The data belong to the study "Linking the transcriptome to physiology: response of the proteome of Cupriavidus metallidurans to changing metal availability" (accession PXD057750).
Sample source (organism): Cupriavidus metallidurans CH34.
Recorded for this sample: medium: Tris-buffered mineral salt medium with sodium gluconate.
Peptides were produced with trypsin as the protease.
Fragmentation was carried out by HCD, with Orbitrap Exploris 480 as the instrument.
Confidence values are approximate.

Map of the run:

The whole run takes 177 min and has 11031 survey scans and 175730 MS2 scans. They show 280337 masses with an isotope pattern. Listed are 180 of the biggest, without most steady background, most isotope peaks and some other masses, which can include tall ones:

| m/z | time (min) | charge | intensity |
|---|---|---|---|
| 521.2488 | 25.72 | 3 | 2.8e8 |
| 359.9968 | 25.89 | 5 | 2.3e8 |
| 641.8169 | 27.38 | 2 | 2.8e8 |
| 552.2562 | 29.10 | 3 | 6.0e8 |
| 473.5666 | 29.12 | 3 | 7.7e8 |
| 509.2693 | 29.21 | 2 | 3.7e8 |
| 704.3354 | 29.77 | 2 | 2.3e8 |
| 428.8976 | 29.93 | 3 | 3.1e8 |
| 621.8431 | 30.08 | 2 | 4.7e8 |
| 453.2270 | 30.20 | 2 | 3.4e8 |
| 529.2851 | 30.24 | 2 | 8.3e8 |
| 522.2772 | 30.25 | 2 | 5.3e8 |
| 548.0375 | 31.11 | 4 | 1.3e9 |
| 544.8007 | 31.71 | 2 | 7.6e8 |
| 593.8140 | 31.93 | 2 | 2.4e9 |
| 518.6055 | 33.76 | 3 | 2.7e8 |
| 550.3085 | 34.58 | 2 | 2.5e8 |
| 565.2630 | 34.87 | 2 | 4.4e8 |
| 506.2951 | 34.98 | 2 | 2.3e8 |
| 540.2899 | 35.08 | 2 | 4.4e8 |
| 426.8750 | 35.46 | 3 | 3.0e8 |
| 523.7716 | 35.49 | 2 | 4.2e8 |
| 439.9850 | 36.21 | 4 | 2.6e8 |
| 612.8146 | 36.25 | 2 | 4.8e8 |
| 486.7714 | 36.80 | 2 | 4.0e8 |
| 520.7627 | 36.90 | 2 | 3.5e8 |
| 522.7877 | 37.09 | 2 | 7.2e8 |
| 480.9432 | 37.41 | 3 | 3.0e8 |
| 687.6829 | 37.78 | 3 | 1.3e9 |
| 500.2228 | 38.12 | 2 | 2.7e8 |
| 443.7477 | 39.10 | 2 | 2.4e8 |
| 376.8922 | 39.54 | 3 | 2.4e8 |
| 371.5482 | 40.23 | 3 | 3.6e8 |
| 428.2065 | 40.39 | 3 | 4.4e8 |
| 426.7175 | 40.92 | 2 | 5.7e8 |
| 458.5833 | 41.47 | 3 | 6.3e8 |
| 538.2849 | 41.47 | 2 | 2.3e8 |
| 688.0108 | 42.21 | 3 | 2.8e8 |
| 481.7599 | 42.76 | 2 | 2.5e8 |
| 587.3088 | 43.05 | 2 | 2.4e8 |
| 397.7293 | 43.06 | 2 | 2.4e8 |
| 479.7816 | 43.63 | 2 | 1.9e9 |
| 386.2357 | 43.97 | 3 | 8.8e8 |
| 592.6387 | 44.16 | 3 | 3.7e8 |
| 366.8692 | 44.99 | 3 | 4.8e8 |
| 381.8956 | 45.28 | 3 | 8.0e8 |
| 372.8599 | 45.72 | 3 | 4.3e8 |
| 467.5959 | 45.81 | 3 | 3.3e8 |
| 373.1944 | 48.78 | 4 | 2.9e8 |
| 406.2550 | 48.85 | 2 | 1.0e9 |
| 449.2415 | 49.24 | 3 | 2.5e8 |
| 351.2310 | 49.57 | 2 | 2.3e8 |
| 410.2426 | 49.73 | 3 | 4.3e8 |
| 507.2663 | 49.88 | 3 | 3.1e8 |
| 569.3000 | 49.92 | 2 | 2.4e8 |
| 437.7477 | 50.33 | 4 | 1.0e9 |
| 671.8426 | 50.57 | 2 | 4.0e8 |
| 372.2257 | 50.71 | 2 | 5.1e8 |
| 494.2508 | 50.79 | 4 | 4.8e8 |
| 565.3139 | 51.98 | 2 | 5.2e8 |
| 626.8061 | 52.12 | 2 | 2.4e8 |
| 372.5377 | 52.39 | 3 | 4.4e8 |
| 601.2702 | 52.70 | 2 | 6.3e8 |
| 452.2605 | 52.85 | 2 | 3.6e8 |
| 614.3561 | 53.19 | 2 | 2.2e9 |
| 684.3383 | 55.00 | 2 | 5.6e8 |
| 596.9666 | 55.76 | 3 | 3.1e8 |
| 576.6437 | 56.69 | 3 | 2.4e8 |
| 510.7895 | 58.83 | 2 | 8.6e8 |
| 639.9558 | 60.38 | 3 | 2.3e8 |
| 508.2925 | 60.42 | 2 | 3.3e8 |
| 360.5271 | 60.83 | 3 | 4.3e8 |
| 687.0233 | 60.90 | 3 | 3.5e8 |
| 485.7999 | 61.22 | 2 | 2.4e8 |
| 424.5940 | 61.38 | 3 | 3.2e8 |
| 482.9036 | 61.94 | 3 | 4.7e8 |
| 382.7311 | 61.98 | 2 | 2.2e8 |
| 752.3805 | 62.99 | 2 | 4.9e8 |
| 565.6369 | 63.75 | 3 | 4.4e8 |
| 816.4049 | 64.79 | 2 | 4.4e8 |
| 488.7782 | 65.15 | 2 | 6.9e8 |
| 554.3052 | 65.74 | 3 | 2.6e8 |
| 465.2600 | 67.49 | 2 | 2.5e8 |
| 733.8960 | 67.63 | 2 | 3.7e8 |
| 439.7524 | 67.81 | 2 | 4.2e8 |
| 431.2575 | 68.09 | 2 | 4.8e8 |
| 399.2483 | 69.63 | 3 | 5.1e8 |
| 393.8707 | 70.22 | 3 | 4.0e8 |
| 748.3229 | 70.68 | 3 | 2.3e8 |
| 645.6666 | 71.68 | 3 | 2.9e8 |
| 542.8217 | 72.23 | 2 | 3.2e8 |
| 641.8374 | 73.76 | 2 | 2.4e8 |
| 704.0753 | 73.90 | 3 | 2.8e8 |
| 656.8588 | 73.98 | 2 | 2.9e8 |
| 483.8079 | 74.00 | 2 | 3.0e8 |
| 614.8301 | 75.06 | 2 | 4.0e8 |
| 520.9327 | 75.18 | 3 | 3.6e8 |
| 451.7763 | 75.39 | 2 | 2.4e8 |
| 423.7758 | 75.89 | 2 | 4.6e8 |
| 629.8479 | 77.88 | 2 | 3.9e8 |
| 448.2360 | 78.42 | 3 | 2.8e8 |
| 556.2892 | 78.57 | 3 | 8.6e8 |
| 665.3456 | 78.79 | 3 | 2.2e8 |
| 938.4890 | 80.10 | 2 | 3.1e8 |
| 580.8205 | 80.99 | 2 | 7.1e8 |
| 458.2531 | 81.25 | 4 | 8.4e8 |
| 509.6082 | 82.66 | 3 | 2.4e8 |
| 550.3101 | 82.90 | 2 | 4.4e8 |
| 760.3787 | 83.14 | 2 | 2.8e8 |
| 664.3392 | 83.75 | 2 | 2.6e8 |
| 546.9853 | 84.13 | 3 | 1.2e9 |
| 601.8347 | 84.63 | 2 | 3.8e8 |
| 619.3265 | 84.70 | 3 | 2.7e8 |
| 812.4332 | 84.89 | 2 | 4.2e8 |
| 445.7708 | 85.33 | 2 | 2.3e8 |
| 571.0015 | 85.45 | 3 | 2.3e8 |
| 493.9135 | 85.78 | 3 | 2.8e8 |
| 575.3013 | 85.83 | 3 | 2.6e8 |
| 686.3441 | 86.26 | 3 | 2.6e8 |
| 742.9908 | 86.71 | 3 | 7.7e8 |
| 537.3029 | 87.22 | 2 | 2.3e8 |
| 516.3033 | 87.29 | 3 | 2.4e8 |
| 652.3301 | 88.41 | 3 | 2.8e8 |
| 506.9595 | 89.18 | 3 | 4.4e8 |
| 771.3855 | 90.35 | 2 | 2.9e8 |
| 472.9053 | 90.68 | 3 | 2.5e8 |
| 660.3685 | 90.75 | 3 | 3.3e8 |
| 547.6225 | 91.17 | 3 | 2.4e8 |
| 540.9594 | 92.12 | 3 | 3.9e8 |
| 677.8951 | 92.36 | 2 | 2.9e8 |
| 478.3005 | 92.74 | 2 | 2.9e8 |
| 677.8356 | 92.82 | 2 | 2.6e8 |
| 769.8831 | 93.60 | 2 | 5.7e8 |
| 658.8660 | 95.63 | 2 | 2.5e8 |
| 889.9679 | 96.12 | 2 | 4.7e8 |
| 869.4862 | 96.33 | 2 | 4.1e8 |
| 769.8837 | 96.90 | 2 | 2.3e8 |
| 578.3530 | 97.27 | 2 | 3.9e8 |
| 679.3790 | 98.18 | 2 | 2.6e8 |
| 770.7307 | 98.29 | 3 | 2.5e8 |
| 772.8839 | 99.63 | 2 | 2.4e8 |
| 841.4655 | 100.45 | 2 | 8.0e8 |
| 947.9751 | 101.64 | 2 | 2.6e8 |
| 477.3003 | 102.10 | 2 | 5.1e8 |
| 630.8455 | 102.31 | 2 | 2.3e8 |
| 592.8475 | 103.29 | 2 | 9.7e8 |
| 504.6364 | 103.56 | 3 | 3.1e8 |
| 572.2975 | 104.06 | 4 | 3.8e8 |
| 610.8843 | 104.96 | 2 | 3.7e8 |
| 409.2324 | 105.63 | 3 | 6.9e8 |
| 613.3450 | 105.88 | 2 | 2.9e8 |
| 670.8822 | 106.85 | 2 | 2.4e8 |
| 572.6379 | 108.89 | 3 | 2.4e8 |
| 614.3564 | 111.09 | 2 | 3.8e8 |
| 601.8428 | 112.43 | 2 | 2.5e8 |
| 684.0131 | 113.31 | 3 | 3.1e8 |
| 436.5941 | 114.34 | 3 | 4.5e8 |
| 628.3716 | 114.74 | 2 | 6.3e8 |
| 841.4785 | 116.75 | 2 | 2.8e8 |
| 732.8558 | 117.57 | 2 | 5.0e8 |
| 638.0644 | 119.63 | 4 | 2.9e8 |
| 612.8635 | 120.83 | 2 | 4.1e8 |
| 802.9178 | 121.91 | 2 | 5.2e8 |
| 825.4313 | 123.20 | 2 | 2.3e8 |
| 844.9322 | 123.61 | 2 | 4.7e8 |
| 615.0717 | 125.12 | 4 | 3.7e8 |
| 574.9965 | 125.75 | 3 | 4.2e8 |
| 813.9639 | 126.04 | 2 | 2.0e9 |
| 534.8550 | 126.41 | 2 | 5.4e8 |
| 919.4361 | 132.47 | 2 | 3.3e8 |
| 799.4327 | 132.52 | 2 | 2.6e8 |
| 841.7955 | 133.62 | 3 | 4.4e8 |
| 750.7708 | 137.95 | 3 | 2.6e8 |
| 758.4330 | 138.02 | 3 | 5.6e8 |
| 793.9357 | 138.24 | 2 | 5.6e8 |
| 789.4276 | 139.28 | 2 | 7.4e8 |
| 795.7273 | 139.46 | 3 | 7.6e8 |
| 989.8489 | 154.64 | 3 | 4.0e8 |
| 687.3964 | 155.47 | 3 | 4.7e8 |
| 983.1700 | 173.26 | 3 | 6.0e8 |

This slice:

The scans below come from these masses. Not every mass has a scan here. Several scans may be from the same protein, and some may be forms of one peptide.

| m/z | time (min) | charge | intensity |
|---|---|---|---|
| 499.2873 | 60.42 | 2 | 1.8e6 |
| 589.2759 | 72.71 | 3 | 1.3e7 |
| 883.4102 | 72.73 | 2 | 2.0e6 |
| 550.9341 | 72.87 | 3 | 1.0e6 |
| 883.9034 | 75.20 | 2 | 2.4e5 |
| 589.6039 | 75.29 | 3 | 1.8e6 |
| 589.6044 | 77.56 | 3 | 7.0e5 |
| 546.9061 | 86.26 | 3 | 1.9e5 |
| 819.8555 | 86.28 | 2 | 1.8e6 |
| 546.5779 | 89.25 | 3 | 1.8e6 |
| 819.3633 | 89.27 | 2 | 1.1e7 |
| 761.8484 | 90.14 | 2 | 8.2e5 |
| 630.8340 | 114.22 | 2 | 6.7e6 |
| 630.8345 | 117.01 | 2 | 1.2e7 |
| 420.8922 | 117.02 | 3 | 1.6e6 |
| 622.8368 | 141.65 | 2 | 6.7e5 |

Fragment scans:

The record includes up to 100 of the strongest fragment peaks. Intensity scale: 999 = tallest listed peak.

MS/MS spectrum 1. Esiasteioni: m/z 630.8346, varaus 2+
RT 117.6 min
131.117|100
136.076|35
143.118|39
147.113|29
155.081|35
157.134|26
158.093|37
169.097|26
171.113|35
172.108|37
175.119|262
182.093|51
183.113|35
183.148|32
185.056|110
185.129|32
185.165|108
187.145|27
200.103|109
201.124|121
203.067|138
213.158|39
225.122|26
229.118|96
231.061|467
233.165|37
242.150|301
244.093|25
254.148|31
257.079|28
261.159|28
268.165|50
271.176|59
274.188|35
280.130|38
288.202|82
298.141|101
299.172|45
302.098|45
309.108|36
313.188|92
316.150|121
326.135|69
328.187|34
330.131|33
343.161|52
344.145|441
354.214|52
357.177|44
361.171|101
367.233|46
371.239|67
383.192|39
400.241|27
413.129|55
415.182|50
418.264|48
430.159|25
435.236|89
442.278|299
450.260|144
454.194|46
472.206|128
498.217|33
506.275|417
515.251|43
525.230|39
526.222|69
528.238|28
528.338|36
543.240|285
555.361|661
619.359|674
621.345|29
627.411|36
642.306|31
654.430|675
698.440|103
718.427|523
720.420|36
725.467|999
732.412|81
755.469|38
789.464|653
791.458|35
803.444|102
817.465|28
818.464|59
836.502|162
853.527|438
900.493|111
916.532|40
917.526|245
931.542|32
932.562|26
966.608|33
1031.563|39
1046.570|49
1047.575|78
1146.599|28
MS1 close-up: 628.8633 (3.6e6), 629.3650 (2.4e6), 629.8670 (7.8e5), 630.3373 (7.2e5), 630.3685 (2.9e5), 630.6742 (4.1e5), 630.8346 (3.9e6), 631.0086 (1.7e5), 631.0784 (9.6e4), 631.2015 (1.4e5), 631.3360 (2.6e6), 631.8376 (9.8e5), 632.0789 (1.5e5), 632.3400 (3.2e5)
Suggested sequence: DDLQAVIAM[Oxidation]LR, 0.99
Protein: Nucleotide-binding protein Rmet_2899 (Rmet_2899, Q1LJA4)
Identified fragments:
  175.119 y1
  288.202 y2
  435.236 y3
  506.275 y4
  619.359 y5
  718.427 y6
  789.464 y7
  917.526 y8
  231.061 b2
  344.145 b3
  472.206 b4
  543.240 b5
  642.306 b6
  158.093 y1-NH3
  271.176 y2-NH3
  371.239 y3-CH4SO
  442.278 y4-CH4SO
  555.361 y5-CH4SO
  654.430 y6-CH4SO
  725.467 y7-CH4SO
  853.527 y8-CH4SO
  900.493 y8-NH3
  966.608 y9-CH4SO
  326.135 b3-H2O
  454.194 b4-H2O
  525.230 b5-H2O
  203.067 a2
  316.150 a3
  143.118 int. AV-CO
  157.134 int. IA-CO
  171.113 int. AV
  172.108 int. QA-CO
  185.129 int. IA
  185.165 int. VI-CO
  200.103 int. QA
  201.124 int. DL-CO
  213.158 int. VI
  229.118 int. DL
  242.150 int. LQ
  299.172 int. QAV
  313.188 int. LQA
  357.177 int. DLQ

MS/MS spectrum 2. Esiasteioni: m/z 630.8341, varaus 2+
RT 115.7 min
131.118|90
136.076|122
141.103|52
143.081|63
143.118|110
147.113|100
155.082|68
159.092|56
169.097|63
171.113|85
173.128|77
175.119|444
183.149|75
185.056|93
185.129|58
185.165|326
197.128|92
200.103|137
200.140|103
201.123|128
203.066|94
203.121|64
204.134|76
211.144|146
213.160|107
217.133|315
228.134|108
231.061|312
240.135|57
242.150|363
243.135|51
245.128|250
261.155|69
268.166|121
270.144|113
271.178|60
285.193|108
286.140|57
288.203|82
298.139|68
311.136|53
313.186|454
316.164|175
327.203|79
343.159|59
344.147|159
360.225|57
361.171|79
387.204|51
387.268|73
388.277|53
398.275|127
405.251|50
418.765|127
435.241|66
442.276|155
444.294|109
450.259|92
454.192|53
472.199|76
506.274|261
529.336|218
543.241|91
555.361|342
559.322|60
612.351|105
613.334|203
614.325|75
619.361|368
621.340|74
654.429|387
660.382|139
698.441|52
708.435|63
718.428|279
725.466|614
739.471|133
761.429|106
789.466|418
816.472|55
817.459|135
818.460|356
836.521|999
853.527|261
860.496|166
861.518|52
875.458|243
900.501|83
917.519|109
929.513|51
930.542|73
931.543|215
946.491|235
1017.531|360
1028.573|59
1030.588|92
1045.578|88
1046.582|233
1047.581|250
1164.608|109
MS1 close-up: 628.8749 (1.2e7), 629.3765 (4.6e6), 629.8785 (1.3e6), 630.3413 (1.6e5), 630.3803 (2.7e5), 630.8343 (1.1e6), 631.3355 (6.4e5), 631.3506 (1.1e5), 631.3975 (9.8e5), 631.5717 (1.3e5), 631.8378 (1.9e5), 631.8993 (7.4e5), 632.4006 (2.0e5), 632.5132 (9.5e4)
Same precursor as scan 1, but 2 min earlier. Recurring here: scan 1's y1, y2, y3, y4, y5, y6, y7 and y8.
Suggested sequence: DDLQAVIAM[Oxidation]LR, 0.99
Protein: Nucleotide-binding protein Rmet_2899 (Rmet_2899, Q1LJA4)
Identified fragments:
  175.119 y1
  288.203 y2
  435.241 y3
  506.274 y4
  619.361 y5
  718.428 y6
  789.466 y7
  917.519 y8
  231.061 b2
  344.147 b3
  472.199 b4
  543.241 b5
  271.178 y2-NH3
  442.276 y4-CH4SO
  555.361 y5-CH4SO
  654.429 y6-CH4SO
  725.466 y7-CH4SO
  853.527 y8-CH4SO
  900.501 y8-NH3
  454.192 b4-H2O
  203.066 a2
Looks chimeric with: AALGIPPLPLTAK (2+, m/z 631.40): b2 143.081, y1 147.113, b4 313.186, y5 529.336, y7 739.471, y8 836.521

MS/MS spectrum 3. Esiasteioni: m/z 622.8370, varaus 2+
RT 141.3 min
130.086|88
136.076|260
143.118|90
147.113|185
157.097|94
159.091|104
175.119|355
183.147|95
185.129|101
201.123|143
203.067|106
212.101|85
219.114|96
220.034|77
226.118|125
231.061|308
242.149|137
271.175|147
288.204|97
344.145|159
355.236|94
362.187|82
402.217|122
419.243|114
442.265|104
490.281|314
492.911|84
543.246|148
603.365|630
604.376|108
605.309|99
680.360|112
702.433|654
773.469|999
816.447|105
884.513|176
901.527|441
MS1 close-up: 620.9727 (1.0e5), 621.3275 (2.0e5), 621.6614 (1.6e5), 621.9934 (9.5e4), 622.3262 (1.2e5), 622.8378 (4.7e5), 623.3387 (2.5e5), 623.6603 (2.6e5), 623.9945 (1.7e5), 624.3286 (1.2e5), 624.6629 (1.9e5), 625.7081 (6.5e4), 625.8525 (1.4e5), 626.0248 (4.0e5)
Against scan 2, this peptide measures about 15.99 Da lighter. Recurring here: that scan's b2, b3, b5, y1 and y2. Moved by the same mass: scan 2's y3 to 419.243, y4 to 490.281, y5 to 603.365, y6 to 702.433, y7 to 773.469.
Suggested sequence: DDLQAVIAMLR, 0.99
Protein: Nucleotide-binding protein Rmet_2899 (Rmet_2899, Q1LJA4)
Identified fragments:
  175.119 y1
  288.204 y2
  419.243 y3
  490.281 y4
  603.365 y5
  702.433 y6
  773.469 y7
  901.527 y8
  231.061 b2
  344.145 b3
  543.246 b5
  271.175 y2-NH3
  402.217 y3-NH3
  203.067 a2
  185.129 int. IA
  242.149 int. LQ
  355.236 int. AVIA

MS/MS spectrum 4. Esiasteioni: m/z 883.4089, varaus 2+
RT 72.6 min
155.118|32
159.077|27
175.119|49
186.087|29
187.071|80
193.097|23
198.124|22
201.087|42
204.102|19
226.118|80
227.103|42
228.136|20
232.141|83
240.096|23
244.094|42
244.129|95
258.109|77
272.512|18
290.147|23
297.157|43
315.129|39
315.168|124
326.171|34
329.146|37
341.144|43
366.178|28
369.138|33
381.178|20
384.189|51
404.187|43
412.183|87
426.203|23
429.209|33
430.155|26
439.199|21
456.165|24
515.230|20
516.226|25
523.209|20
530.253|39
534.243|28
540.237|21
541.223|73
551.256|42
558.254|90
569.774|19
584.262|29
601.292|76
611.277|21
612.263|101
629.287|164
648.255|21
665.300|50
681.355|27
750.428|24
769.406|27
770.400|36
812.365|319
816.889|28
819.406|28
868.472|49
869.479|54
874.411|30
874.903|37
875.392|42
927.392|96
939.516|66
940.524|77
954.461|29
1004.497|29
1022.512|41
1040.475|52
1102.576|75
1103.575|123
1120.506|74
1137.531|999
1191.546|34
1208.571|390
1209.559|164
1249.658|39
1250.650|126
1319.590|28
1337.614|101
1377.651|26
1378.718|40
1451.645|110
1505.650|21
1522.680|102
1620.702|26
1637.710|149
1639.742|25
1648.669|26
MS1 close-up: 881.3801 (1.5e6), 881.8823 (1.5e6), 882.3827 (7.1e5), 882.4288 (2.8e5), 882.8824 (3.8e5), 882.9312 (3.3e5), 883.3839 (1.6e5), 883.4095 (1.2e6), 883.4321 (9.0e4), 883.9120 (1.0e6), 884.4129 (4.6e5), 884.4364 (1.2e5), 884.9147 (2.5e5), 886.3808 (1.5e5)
Suggested sequence: KDANEAPLDFNNFRD, 0.99
Protein: Nucleotide-binding protein Rmet_2899 (Rmet_2899, Q1LJA4)
Identified fragments:
  290.147 y2
  551.256 y4
  665.300 y5
  812.365 y6
  927.392 y7
  1040.475 y8
  1137.531 y9
  1208.571 y10
  1337.614 y11
  1451.645 y12
  1522.680 y13
  1637.710 y14
  244.129 b2
  315.168 b3
  429.209 b4
  558.254 b5
  629.287 b6
  954.461 b9
  816.889 b14 2+
  1120.506 y9-NH3
  1191.546 y10-NH3
  1319.590 y11-H2O
  1505.650 y13-NH3
  1620.702 y14-NH3
  226.118 b2-H2O
  227.103 b2-NH3
  297.157 b3-H2O
  412.183 b4-NH3
  540.237 b5-H2O
  541.223 b5-NH3
  611.277 b6-H2O
  612.263 b6-NH3
  530.253 a5
  601.292 a6
  874.411 parent-H2O 2+
  874.903 parent-NH3 2+
  159.077 int. DA-CO
  186.087 int. AN
  187.071 int. DA
  201.087 int. EA
  244.094 int. NE
  315.129 int. ANE
  326.171 int. PLD
  430.155 int. DANE

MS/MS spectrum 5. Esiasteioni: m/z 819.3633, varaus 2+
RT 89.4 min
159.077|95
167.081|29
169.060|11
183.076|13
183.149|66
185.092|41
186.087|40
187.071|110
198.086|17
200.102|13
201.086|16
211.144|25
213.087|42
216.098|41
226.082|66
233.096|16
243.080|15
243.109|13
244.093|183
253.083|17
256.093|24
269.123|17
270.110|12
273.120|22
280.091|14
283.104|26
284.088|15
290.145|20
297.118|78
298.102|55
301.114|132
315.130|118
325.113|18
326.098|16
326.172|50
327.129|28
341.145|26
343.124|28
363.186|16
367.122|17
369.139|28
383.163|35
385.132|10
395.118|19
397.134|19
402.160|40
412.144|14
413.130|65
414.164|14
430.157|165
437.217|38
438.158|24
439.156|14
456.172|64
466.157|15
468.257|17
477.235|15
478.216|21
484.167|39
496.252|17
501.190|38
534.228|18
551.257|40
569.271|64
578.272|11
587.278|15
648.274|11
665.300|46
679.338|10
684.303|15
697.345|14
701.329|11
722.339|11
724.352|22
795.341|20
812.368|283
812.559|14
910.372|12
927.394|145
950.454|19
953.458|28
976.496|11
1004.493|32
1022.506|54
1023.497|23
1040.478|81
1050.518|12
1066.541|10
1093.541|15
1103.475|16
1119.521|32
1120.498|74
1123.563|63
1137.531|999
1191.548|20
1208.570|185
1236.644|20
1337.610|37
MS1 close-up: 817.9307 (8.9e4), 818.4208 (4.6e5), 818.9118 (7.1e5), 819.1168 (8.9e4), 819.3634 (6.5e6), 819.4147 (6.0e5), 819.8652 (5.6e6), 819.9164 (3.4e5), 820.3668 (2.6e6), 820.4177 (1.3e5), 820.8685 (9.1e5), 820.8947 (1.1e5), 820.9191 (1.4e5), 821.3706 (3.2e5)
Against scan 4, the neutral mass is about 128.09 Da lighter. Recurring here: scan 4's y4, y5, y6, y7, y8, y9, y10 and y11. Moved by the same mass: that scan's b3 to 187.071 (b2 here), b4 to 301.114 (b3 here), b5 to 430.157 (b4 here), b6 to 501.190 (b5 here).
Suggested sequence: DANEAPLDFNNFRD, 0.99
Protein: Nucleotide-binding protein Rmet_2899 (Rmet_2899, Q1LJA4)
Identified fragments:
  290.145 y2
  437.217 y3
  551.257 y4
  665.300 y5
  812.368 y6
  927.394 y7
  1040.478 y8
  1137.531 y9
  569.271 y9 2+
  1208.570 y10
  1337.610 y11
  187.071 b2
  301.114 b3
  430.157 b4
  501.190 b5
  534.228 y4-NH3
  648.274 y5-NH3
  795.341 y6-NH3
  910.372 y7-NH3
  1119.521 y9-H2O
  1120.498 y9-NH3
  1191.548 y10-NH3
  169.060 b2-H2O
  283.104 b3-H2O
  284.088 b3-NH3
  412.144 b4-H2O
  413.130 b4-NH3
  484.167 b5-NH3
  159.077 a2
  273.120 a3
  402.160 a4
  183.076 int. EA-H2O
  183.149 int. PL-CO
  186.087 int. AN
  201.086 int. EA
  211.144 int. PL
  216.098 int. NE-CO
  226.082 int. NE-H2O
  244.093 int. NE
  297.118 int. ANE-H2O
  315.130 int. ANE
  326.172 int. PLD
  587.278 int. PLDFN
  701.329 int. PLDFNN

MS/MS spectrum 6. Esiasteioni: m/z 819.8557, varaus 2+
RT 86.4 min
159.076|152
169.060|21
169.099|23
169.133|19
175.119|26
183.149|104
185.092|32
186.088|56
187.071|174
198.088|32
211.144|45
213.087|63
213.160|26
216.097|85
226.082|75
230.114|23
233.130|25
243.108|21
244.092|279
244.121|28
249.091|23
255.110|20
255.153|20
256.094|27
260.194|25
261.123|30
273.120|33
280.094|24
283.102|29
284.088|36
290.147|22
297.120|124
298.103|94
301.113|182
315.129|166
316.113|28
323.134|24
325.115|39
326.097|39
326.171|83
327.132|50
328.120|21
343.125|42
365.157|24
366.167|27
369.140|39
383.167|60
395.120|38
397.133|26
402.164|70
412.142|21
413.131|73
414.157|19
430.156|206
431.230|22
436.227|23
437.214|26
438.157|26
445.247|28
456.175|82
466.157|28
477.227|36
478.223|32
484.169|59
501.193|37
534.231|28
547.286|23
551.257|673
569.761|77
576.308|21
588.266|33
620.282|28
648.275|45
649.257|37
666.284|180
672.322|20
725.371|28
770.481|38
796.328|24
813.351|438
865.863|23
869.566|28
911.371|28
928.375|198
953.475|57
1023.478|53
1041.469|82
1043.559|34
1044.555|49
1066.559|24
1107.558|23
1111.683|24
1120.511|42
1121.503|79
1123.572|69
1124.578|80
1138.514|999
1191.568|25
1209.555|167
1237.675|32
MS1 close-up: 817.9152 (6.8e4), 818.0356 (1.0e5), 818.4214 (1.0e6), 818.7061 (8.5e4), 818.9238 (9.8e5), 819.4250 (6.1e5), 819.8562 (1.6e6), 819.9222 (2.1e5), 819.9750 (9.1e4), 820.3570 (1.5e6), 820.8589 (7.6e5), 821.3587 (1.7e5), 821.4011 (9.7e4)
Compared with scan 5, this peptide measures about 0.98 Da heavier. The peaks in common include that scan's b2, b3, b4, b5, y2, y3 and y4. Shifted by that mass: that scan's y5 to 666.284, y6 to 813.351, y7 to 928.375, y8 to 1041.469, y9 to 1138.514.
Suggested sequence: DANEAPLDFN[Deamidated]NFRD, 0.98
Protein: Nucleotide-binding protein Rmet_2899 (Rmet_2899, Q1LJA4)
Identified fragments:
  290.147 y2
  437.214 y3
  551.257 y4
  666.284 y5
  813.351 y6
  928.375 y7
  1041.469 y8
  1138.514 y9
  569.761 y9 2+
  1209.555 y10
  187.071 b2
  301.113 b3
  430.156 b4
  501.193 b5
  534.231 y4-NH3
  648.275 y5-H2O
  649.257 y5-NH3
  796.328 y6-NH3
  456.175 y7-NH3 2+
  1120.511 y9-H2O
  169.060 b2-H2O
  283.102 b3-H2O
  284.088 b3-NH3
  412.142 b4-H2O
  413.131 b4-NH3
  484.169 b5-NH3
  159.076 a2
  273.120 a3
  402.164 a4
  183.149 int. PL-CO
  186.088 int. AN
  211.144 int. PL
  216.097 int. NE-CO
  226.082 int. NE-H2O
  244.092 int. NE
  297.120 int. ANE-H2O
  315.129 int. ANE
  326.171 int. PLD
  588.266 int. PLDFN[Deamidated]

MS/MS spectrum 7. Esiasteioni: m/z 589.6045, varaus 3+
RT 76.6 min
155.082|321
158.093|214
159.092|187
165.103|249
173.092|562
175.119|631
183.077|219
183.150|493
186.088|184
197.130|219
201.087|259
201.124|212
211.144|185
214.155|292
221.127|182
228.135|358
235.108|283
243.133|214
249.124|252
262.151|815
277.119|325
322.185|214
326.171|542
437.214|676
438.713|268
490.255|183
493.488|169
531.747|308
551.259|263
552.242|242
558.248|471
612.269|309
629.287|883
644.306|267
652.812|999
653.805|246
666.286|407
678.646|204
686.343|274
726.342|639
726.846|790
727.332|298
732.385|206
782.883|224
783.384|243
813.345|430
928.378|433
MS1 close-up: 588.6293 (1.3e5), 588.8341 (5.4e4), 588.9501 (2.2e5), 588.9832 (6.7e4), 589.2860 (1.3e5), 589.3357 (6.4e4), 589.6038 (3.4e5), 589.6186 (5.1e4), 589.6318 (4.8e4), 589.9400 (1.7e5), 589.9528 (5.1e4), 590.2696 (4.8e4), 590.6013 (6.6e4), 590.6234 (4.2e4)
Relative to scan 4, the neutral mass is about 0.99 Da heavier. The peaks in common include that scan's b5 and b6. Moved by the same mass: that scan's y4 to 552.242, y5 to 666.286, y6 to 813.345, y7 to 928.378.
Suggested sequence: KDANEAPLDFNN[Deamidated]FRD, 0.90; or KDANEAPLDFN[Deamidated]NFRD, 0.10
Protein: Nucleotide-binding protein Rmet_2899 (Rmet_2899, Q1LJA4)
Identified fragments, taking the likeliest candidate:
  437.214 y3
  552.242 y4
  666.286 y5
  813.345 y6
  928.378 y7
  558.248 b5
  629.287 b6
  726.342 b7
  551.259 b10 2+
  612.269 b6-NH3
  326.171 int. PLD

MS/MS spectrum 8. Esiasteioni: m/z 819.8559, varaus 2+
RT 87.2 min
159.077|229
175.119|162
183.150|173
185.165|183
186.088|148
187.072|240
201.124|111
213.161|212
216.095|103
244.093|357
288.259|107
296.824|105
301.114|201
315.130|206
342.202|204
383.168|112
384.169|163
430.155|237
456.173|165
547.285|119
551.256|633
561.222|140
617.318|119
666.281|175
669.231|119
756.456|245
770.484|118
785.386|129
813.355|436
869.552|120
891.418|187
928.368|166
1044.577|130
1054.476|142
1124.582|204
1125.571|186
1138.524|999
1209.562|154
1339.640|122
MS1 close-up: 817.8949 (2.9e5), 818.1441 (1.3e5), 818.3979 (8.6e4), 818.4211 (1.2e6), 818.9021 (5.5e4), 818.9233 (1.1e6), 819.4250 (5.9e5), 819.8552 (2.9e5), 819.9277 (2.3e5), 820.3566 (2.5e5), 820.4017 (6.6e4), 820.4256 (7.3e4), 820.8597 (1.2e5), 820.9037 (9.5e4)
The same precursor as scan 6. The peaks in common include scan 6's b3, b4, y4, y5, y6, y7, y9 and y10.
Suggested sequence: DANEAPLDFN[Deamidated]NFRD, 0.98
Protein: Nucleotide-binding protein Rmet_2899 (Rmet_2899, Q1LJA4)
Identified fragments:
  551.256 y4
  666.281 y5
  813.355 y6
  928.368 y7
  1138.524 y9
  1209.562 y10
  187.072 b2
  301.114 b3
  430.155 b4
  456.173 y7-NH3 2+
  159.077 a2
  186.088 int. AN
  244.093 int. NE
  315.130 int. ANE

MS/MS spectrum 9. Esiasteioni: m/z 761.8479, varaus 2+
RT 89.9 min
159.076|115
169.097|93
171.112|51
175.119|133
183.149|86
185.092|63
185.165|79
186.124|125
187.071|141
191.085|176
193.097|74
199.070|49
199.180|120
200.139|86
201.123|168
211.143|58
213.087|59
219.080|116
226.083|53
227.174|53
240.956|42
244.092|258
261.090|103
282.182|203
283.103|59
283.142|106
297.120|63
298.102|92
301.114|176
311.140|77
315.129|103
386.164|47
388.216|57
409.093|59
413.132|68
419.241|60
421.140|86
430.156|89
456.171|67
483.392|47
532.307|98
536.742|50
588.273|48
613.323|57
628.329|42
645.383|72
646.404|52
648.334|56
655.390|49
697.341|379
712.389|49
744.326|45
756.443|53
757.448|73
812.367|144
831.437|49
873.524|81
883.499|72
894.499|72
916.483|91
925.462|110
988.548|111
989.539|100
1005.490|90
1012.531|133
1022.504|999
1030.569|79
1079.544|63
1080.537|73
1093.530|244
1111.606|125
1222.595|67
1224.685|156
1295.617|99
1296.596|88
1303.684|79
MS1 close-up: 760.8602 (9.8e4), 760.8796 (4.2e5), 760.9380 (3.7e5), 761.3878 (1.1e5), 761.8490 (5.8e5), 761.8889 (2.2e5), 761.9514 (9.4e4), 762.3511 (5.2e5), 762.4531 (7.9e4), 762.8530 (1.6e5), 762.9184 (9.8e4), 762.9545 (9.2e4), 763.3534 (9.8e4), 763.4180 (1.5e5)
Relative to scan 5, the neutral mass is about 115.03 Da lighter. The peaks in common include scan 5's b2, b3 and b4. Shifted by that mass: that scan's y2 to 175.119 (y1 here), y6 to 697.341 (y5 here), y7 to 812.367 (y6 here), y9 to 1022.504 (y8 here).
Suggested sequence: DANEAPLDFNNFR, 0.99
Protein: Nucleotide-binding protein Rmet_2899 (Rmet_2899, Q1LJA4)
Identified fragments:
  175.119 y1
  697.341 y5
  812.367 y6
  1022.504 y8
  187.071 b2
  301.114 b3
  430.156 b4
  283.103 b3-H2O
  413.132 b4-NH3
  159.076 a2
  282.182 int. APL
  297.120 int. ANE-H2O
  315.129 int. ANE
  386.164 int. ANEA

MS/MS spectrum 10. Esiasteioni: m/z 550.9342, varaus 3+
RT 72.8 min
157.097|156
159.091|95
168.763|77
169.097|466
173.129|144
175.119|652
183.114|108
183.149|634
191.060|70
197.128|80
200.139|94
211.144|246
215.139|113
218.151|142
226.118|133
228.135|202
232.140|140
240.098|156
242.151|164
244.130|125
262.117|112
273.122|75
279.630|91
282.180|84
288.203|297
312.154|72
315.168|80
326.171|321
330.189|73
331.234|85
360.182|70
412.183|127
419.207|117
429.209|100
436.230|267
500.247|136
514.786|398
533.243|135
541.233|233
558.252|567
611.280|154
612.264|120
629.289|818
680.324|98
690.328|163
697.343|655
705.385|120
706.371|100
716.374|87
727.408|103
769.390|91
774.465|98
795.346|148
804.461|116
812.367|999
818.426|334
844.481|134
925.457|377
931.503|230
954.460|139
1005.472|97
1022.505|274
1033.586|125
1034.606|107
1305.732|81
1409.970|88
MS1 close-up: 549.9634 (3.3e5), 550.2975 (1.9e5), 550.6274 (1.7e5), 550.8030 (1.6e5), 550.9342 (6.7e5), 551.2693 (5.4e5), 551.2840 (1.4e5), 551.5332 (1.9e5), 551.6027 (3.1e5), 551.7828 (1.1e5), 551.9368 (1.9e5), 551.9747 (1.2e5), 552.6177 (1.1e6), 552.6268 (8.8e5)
Against scan 4, this peptide measures about 115.02 Da lighter. Recurring here: scan 4's b2, b3, b4, b5, b6 and b9. Moved by the same mass: scan 4's y2 to 175.119 (y1 here), y4 to 436.230 (y3 here), y6 to 697.343 (y5 here), y7 to 812.367 (y6 here), y8 to 925.457 (y7 here).
Suggested sequence: KDANEAPLDFNNFR, 0.99
Protein: Nucleotide-binding protein Rmet_2899 (Rmet_2899, Q1LJA4)
Identified fragments:
  175.119 y1
  436.230 y3
  697.343 y5
  812.367 y6
  925.457 y7
  1022.505 y8
  244.130 b2
  315.168 b3
  429.209 b4
  558.252 b5
  279.630 b5 2+
  629.289 b6
  954.460 b9
  419.207 y3-NH3
  533.243 y4-NH3
  795.346 y6-NH3
  1005.472 y8-NH3
  226.118 b2-H2O
  412.183 b4-NH3
  611.280 b6-H2O
  612.264 b6-NH3
  169.097 int. AP
  183.149 int. PL-CO
  211.144 int. PL
  262.117 int. FN
  282.180 int. APL
  326.171 int. PLD

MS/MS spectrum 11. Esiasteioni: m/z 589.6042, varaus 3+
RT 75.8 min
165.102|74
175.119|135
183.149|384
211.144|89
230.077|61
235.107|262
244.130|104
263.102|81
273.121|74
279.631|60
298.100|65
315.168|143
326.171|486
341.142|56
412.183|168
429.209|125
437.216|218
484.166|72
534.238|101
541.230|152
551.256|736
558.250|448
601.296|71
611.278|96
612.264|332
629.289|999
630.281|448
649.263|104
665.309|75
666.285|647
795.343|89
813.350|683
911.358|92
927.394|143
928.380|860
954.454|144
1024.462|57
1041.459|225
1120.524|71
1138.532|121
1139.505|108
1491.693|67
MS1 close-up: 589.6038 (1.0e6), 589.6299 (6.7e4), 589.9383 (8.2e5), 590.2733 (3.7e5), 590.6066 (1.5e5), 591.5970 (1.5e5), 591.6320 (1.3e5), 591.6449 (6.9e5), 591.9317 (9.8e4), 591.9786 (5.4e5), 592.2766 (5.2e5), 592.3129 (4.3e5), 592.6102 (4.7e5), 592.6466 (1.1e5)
Same precursor as scan 7. A modification may sit on another residue here, which would move the fragments between the two sites. Shared peaks include scan 7's b5, b6, y3, y5, y6 and y7.
Suggested sequence: KDANEAPLDFN[Deamidated]NFRD, 0.98
Protein: Nucleotide-binding protein Rmet_2899 (Rmet_2899, Q1LJA4)
Identified fragments:
  437.216 y3
  551.256 y4
  666.285 y5
  813.350 y6
  928.380 y7
  1041.459 y8
  1138.532 y9
  244.130 b2
  315.168 b3
  429.209 b4
  558.250 b5
  279.631 b5 2+
  629.289 b6
  954.454 b9
  273.121 y2-NH3
  534.238 y4-NH3
  649.263 y5-NH3
  795.343 y6-H2O
  911.358 y7-NH3
  1120.524 y9-H2O
  412.183 b4-NH3
  541.230 b5-NH3
  611.278 b6-H2O
  612.264 b6-NH3
  601.296 a6
  183.149 int. PL-CO
  211.144 int. PL
  230.077 int. N[Deamidated]N
  235.107 int. DF-CO
  263.102 int. DF
  326.171 int. PLD

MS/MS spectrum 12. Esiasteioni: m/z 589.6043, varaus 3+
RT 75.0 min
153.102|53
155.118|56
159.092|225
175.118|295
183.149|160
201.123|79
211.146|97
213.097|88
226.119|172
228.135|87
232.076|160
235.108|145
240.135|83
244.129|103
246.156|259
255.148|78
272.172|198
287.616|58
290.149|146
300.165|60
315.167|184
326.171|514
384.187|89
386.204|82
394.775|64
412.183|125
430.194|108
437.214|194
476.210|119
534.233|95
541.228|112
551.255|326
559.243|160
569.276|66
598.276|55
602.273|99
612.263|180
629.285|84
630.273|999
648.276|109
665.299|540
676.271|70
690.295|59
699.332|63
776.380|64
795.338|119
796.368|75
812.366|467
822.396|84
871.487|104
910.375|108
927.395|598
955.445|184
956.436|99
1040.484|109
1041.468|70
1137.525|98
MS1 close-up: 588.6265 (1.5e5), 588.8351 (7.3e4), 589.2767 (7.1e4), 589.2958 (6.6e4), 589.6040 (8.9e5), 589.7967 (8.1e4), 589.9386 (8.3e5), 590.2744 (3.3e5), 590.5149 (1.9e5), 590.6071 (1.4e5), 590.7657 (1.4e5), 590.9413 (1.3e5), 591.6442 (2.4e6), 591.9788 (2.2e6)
The same precursor as scan 11. A modification may sit on another residue here, which would move the fragments between the two sites. The peaks in common include that scan's b2, b3, y3 and y4.
Suggested sequence: KDAN[Deamidated]EAPLDFNNFRD, 0.98
Protein: Nucleotide-binding protein Rmet_2899 (Rmet_2899, Q1LJA4)
Identified fragments:
  290.149 y2
  437.214 y3
  551.255 y4
  665.299 y5
  812.366 y6
  927.395 y7
  1040.484 y8
  1137.525 y9
  569.276 y9 2+
  244.129 b2
  315.167 b3
  430.194 b4
  559.243 b5
  630.273 b6
  955.445 b9
  534.233 y4-NH3
  648.276 y5-NH3
  795.338 y6-NH3
  910.375 y7-NH3
  226.119 b2-H2O
  412.183 b4-H2O
  541.228 b5-H2O
  612.263 b6-H2O
  822.396 b8-H2O
  183.149 int. PL-CO
  211.146 int. PL
  326.171 int. PLD

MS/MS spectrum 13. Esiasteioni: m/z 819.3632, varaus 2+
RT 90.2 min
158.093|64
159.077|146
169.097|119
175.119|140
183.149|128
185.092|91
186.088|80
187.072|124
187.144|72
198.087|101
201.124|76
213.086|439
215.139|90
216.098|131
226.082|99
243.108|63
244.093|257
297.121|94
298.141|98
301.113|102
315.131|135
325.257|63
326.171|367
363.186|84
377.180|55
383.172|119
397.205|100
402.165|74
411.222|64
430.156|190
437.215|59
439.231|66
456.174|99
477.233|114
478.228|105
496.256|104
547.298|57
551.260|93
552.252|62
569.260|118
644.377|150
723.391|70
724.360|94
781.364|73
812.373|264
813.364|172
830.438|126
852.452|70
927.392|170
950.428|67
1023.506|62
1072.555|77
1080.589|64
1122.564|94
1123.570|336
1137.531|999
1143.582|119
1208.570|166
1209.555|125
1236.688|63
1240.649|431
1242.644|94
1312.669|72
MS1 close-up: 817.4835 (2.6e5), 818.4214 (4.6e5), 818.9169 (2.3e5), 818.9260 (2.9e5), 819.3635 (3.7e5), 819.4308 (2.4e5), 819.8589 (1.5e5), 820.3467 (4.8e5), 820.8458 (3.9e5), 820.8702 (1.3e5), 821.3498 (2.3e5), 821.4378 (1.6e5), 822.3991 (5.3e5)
Same precursor as scan 5. The peaks in common include that scan's b4, y3, y4, y6, y7, y9, y9 2+ and y10.
Suggested sequence: DANEAPLDFNNFRD, 0.99
Protein: Nucleotide-binding protein Rmet_2899 (Rmet_2899, Q1LJA4)
Identified fragments:
  437.215 y3
  551.260 y4
  812.373 y6
  927.392 y7
  1137.531 y9
  569.260 y9 2+
  1208.570 y10
  187.072 b2
  301.113 b3
  430.156 b4
  159.077 a2
  402.165 a4
  297.121 int. ANE-H2O
  298.141 int. EAP
  315.131 int. ANE
  411.222 int. EAPL
Looks chimeric with: PDIAPAEIADSPLATR (2+, m/z 818.93): y1 175.119, b2 213.086, b3 326.171, b4 397.205, y6 644.377, y8 830.438, y12 1240.649

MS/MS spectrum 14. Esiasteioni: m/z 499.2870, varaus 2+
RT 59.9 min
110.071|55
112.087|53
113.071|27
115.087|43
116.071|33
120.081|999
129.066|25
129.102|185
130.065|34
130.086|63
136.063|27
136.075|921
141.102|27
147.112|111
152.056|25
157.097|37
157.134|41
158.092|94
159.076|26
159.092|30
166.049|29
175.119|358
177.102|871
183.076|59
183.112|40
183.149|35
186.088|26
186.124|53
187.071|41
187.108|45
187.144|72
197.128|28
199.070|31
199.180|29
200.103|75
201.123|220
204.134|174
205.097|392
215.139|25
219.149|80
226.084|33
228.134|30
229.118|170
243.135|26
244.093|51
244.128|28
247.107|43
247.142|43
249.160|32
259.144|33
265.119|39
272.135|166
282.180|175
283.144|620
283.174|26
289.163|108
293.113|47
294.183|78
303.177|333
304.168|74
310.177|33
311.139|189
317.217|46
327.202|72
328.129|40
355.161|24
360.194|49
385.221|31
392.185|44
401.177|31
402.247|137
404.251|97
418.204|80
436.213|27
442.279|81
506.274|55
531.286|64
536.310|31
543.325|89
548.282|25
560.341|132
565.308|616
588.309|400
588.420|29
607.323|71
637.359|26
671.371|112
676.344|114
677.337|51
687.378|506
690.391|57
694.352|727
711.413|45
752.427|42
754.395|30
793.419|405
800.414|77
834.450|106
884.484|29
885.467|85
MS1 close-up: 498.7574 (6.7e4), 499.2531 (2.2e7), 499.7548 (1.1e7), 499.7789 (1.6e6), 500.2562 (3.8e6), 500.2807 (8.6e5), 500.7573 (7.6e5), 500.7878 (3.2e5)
Suggested sequence: unknown

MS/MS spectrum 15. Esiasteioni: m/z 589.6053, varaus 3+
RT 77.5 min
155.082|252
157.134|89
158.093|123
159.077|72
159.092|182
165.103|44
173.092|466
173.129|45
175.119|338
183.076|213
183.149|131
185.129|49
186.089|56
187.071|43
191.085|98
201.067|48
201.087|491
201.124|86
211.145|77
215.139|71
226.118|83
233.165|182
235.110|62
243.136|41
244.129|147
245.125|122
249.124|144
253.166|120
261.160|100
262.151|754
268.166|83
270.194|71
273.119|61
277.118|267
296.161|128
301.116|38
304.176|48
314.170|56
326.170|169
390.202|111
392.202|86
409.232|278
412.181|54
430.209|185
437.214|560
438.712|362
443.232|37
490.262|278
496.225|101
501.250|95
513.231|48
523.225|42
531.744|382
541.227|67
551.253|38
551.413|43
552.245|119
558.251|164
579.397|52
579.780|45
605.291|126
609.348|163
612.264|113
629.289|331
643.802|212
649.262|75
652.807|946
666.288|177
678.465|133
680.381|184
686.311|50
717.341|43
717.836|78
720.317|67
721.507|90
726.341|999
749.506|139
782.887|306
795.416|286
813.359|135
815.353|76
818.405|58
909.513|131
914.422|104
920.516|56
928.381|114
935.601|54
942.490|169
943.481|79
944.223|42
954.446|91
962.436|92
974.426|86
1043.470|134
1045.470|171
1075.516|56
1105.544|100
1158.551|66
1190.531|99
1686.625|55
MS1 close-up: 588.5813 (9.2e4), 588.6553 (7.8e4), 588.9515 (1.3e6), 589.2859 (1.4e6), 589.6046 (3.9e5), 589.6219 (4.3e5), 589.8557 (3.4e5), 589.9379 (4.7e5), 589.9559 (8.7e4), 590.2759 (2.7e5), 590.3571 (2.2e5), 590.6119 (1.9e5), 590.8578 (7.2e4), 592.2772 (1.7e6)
The same precursor as scan 7. Recurring here: scan 7's b6, b7, b10 2+, y3, y4, y5, y6 and y7.
Suggested sequence: KDANEAPLDFNN[Deamidated]FRD, 0.98
Protein: Nucleotide-binding protein Rmet_2899 (Rmet_2899, Q1LJA4)
Identified fragments:
  437.214 y3
  552.245 y4
  666.288 y5
  813.359 y6
  928.381 y7
  605.291 y10 2+
  244.129 b2
  558.251 b5
  629.289 b6
  726.341 b7
  954.446 b9
  551.253 b10 2+
  273.119 y2-NH3
  649.262 y5-NH3
  226.118 b2-H2O
  412.181 b4-NH3
  541.227 b5-NH3
  612.264 b6-NH3
  301.116 int. DAN
  326.170 int. PLD

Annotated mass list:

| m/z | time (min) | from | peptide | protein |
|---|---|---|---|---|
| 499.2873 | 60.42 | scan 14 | unlabelled | - |
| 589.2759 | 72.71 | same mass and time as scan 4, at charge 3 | KDANEAPLDFNNFRD | Rmet_2899 |
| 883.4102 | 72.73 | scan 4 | KDANEAPLDFNNFRD | Rmet_2899 |
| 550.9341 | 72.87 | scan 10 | KDANEAPLDFNNFR | Rmet_2899 |
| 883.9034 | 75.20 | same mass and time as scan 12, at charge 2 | KDAN[Deamidated]EAPLDFNNFRD | Rmet_2899 |
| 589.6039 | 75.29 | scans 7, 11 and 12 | KDANEAPLDFN[Deamidated]NFRD | Rmet_2899 |
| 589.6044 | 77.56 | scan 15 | KDANEAPLDFNN[Deamidated]FRD | Rmet_2899 |
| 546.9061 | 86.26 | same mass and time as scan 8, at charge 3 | DANEAPLDFN[Deamidated]NFRD | Rmet_2899 |
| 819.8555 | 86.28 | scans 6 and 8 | DANEAPLDFN[Deamidated]NFRD | Rmet_2899 |
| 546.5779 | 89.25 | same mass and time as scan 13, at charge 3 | DANEAPLDFNNFRD | Rmet_2899 |
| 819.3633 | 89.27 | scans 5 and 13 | DANEAPLDFNNFRD | Rmet_2899 |
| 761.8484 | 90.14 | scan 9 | DANEAPLDFNNFR | Rmet_2899 |
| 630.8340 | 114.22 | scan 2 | DDLQAVIAM[Oxidation]LR | Rmet_2899 |
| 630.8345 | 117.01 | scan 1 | DDLQAVIAM[Oxidation]LR | Rmet_2899 |
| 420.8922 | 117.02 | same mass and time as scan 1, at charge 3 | DDLQAVIAM[Oxidation]LR | Rmet_2899 |
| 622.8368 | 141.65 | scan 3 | DDLQAVIAMLR | Rmet_2899 |

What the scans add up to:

- Scans 1, 2, 3, 4, 5, 6, 7, 8, 9, 10, 11, 12, 13 and 15: 5 peptides of Nucleotide-binding protein Rmet_2899 (Rmet_2899, Q1LJA4). These scans cover residues 136-161 of its 161 residues.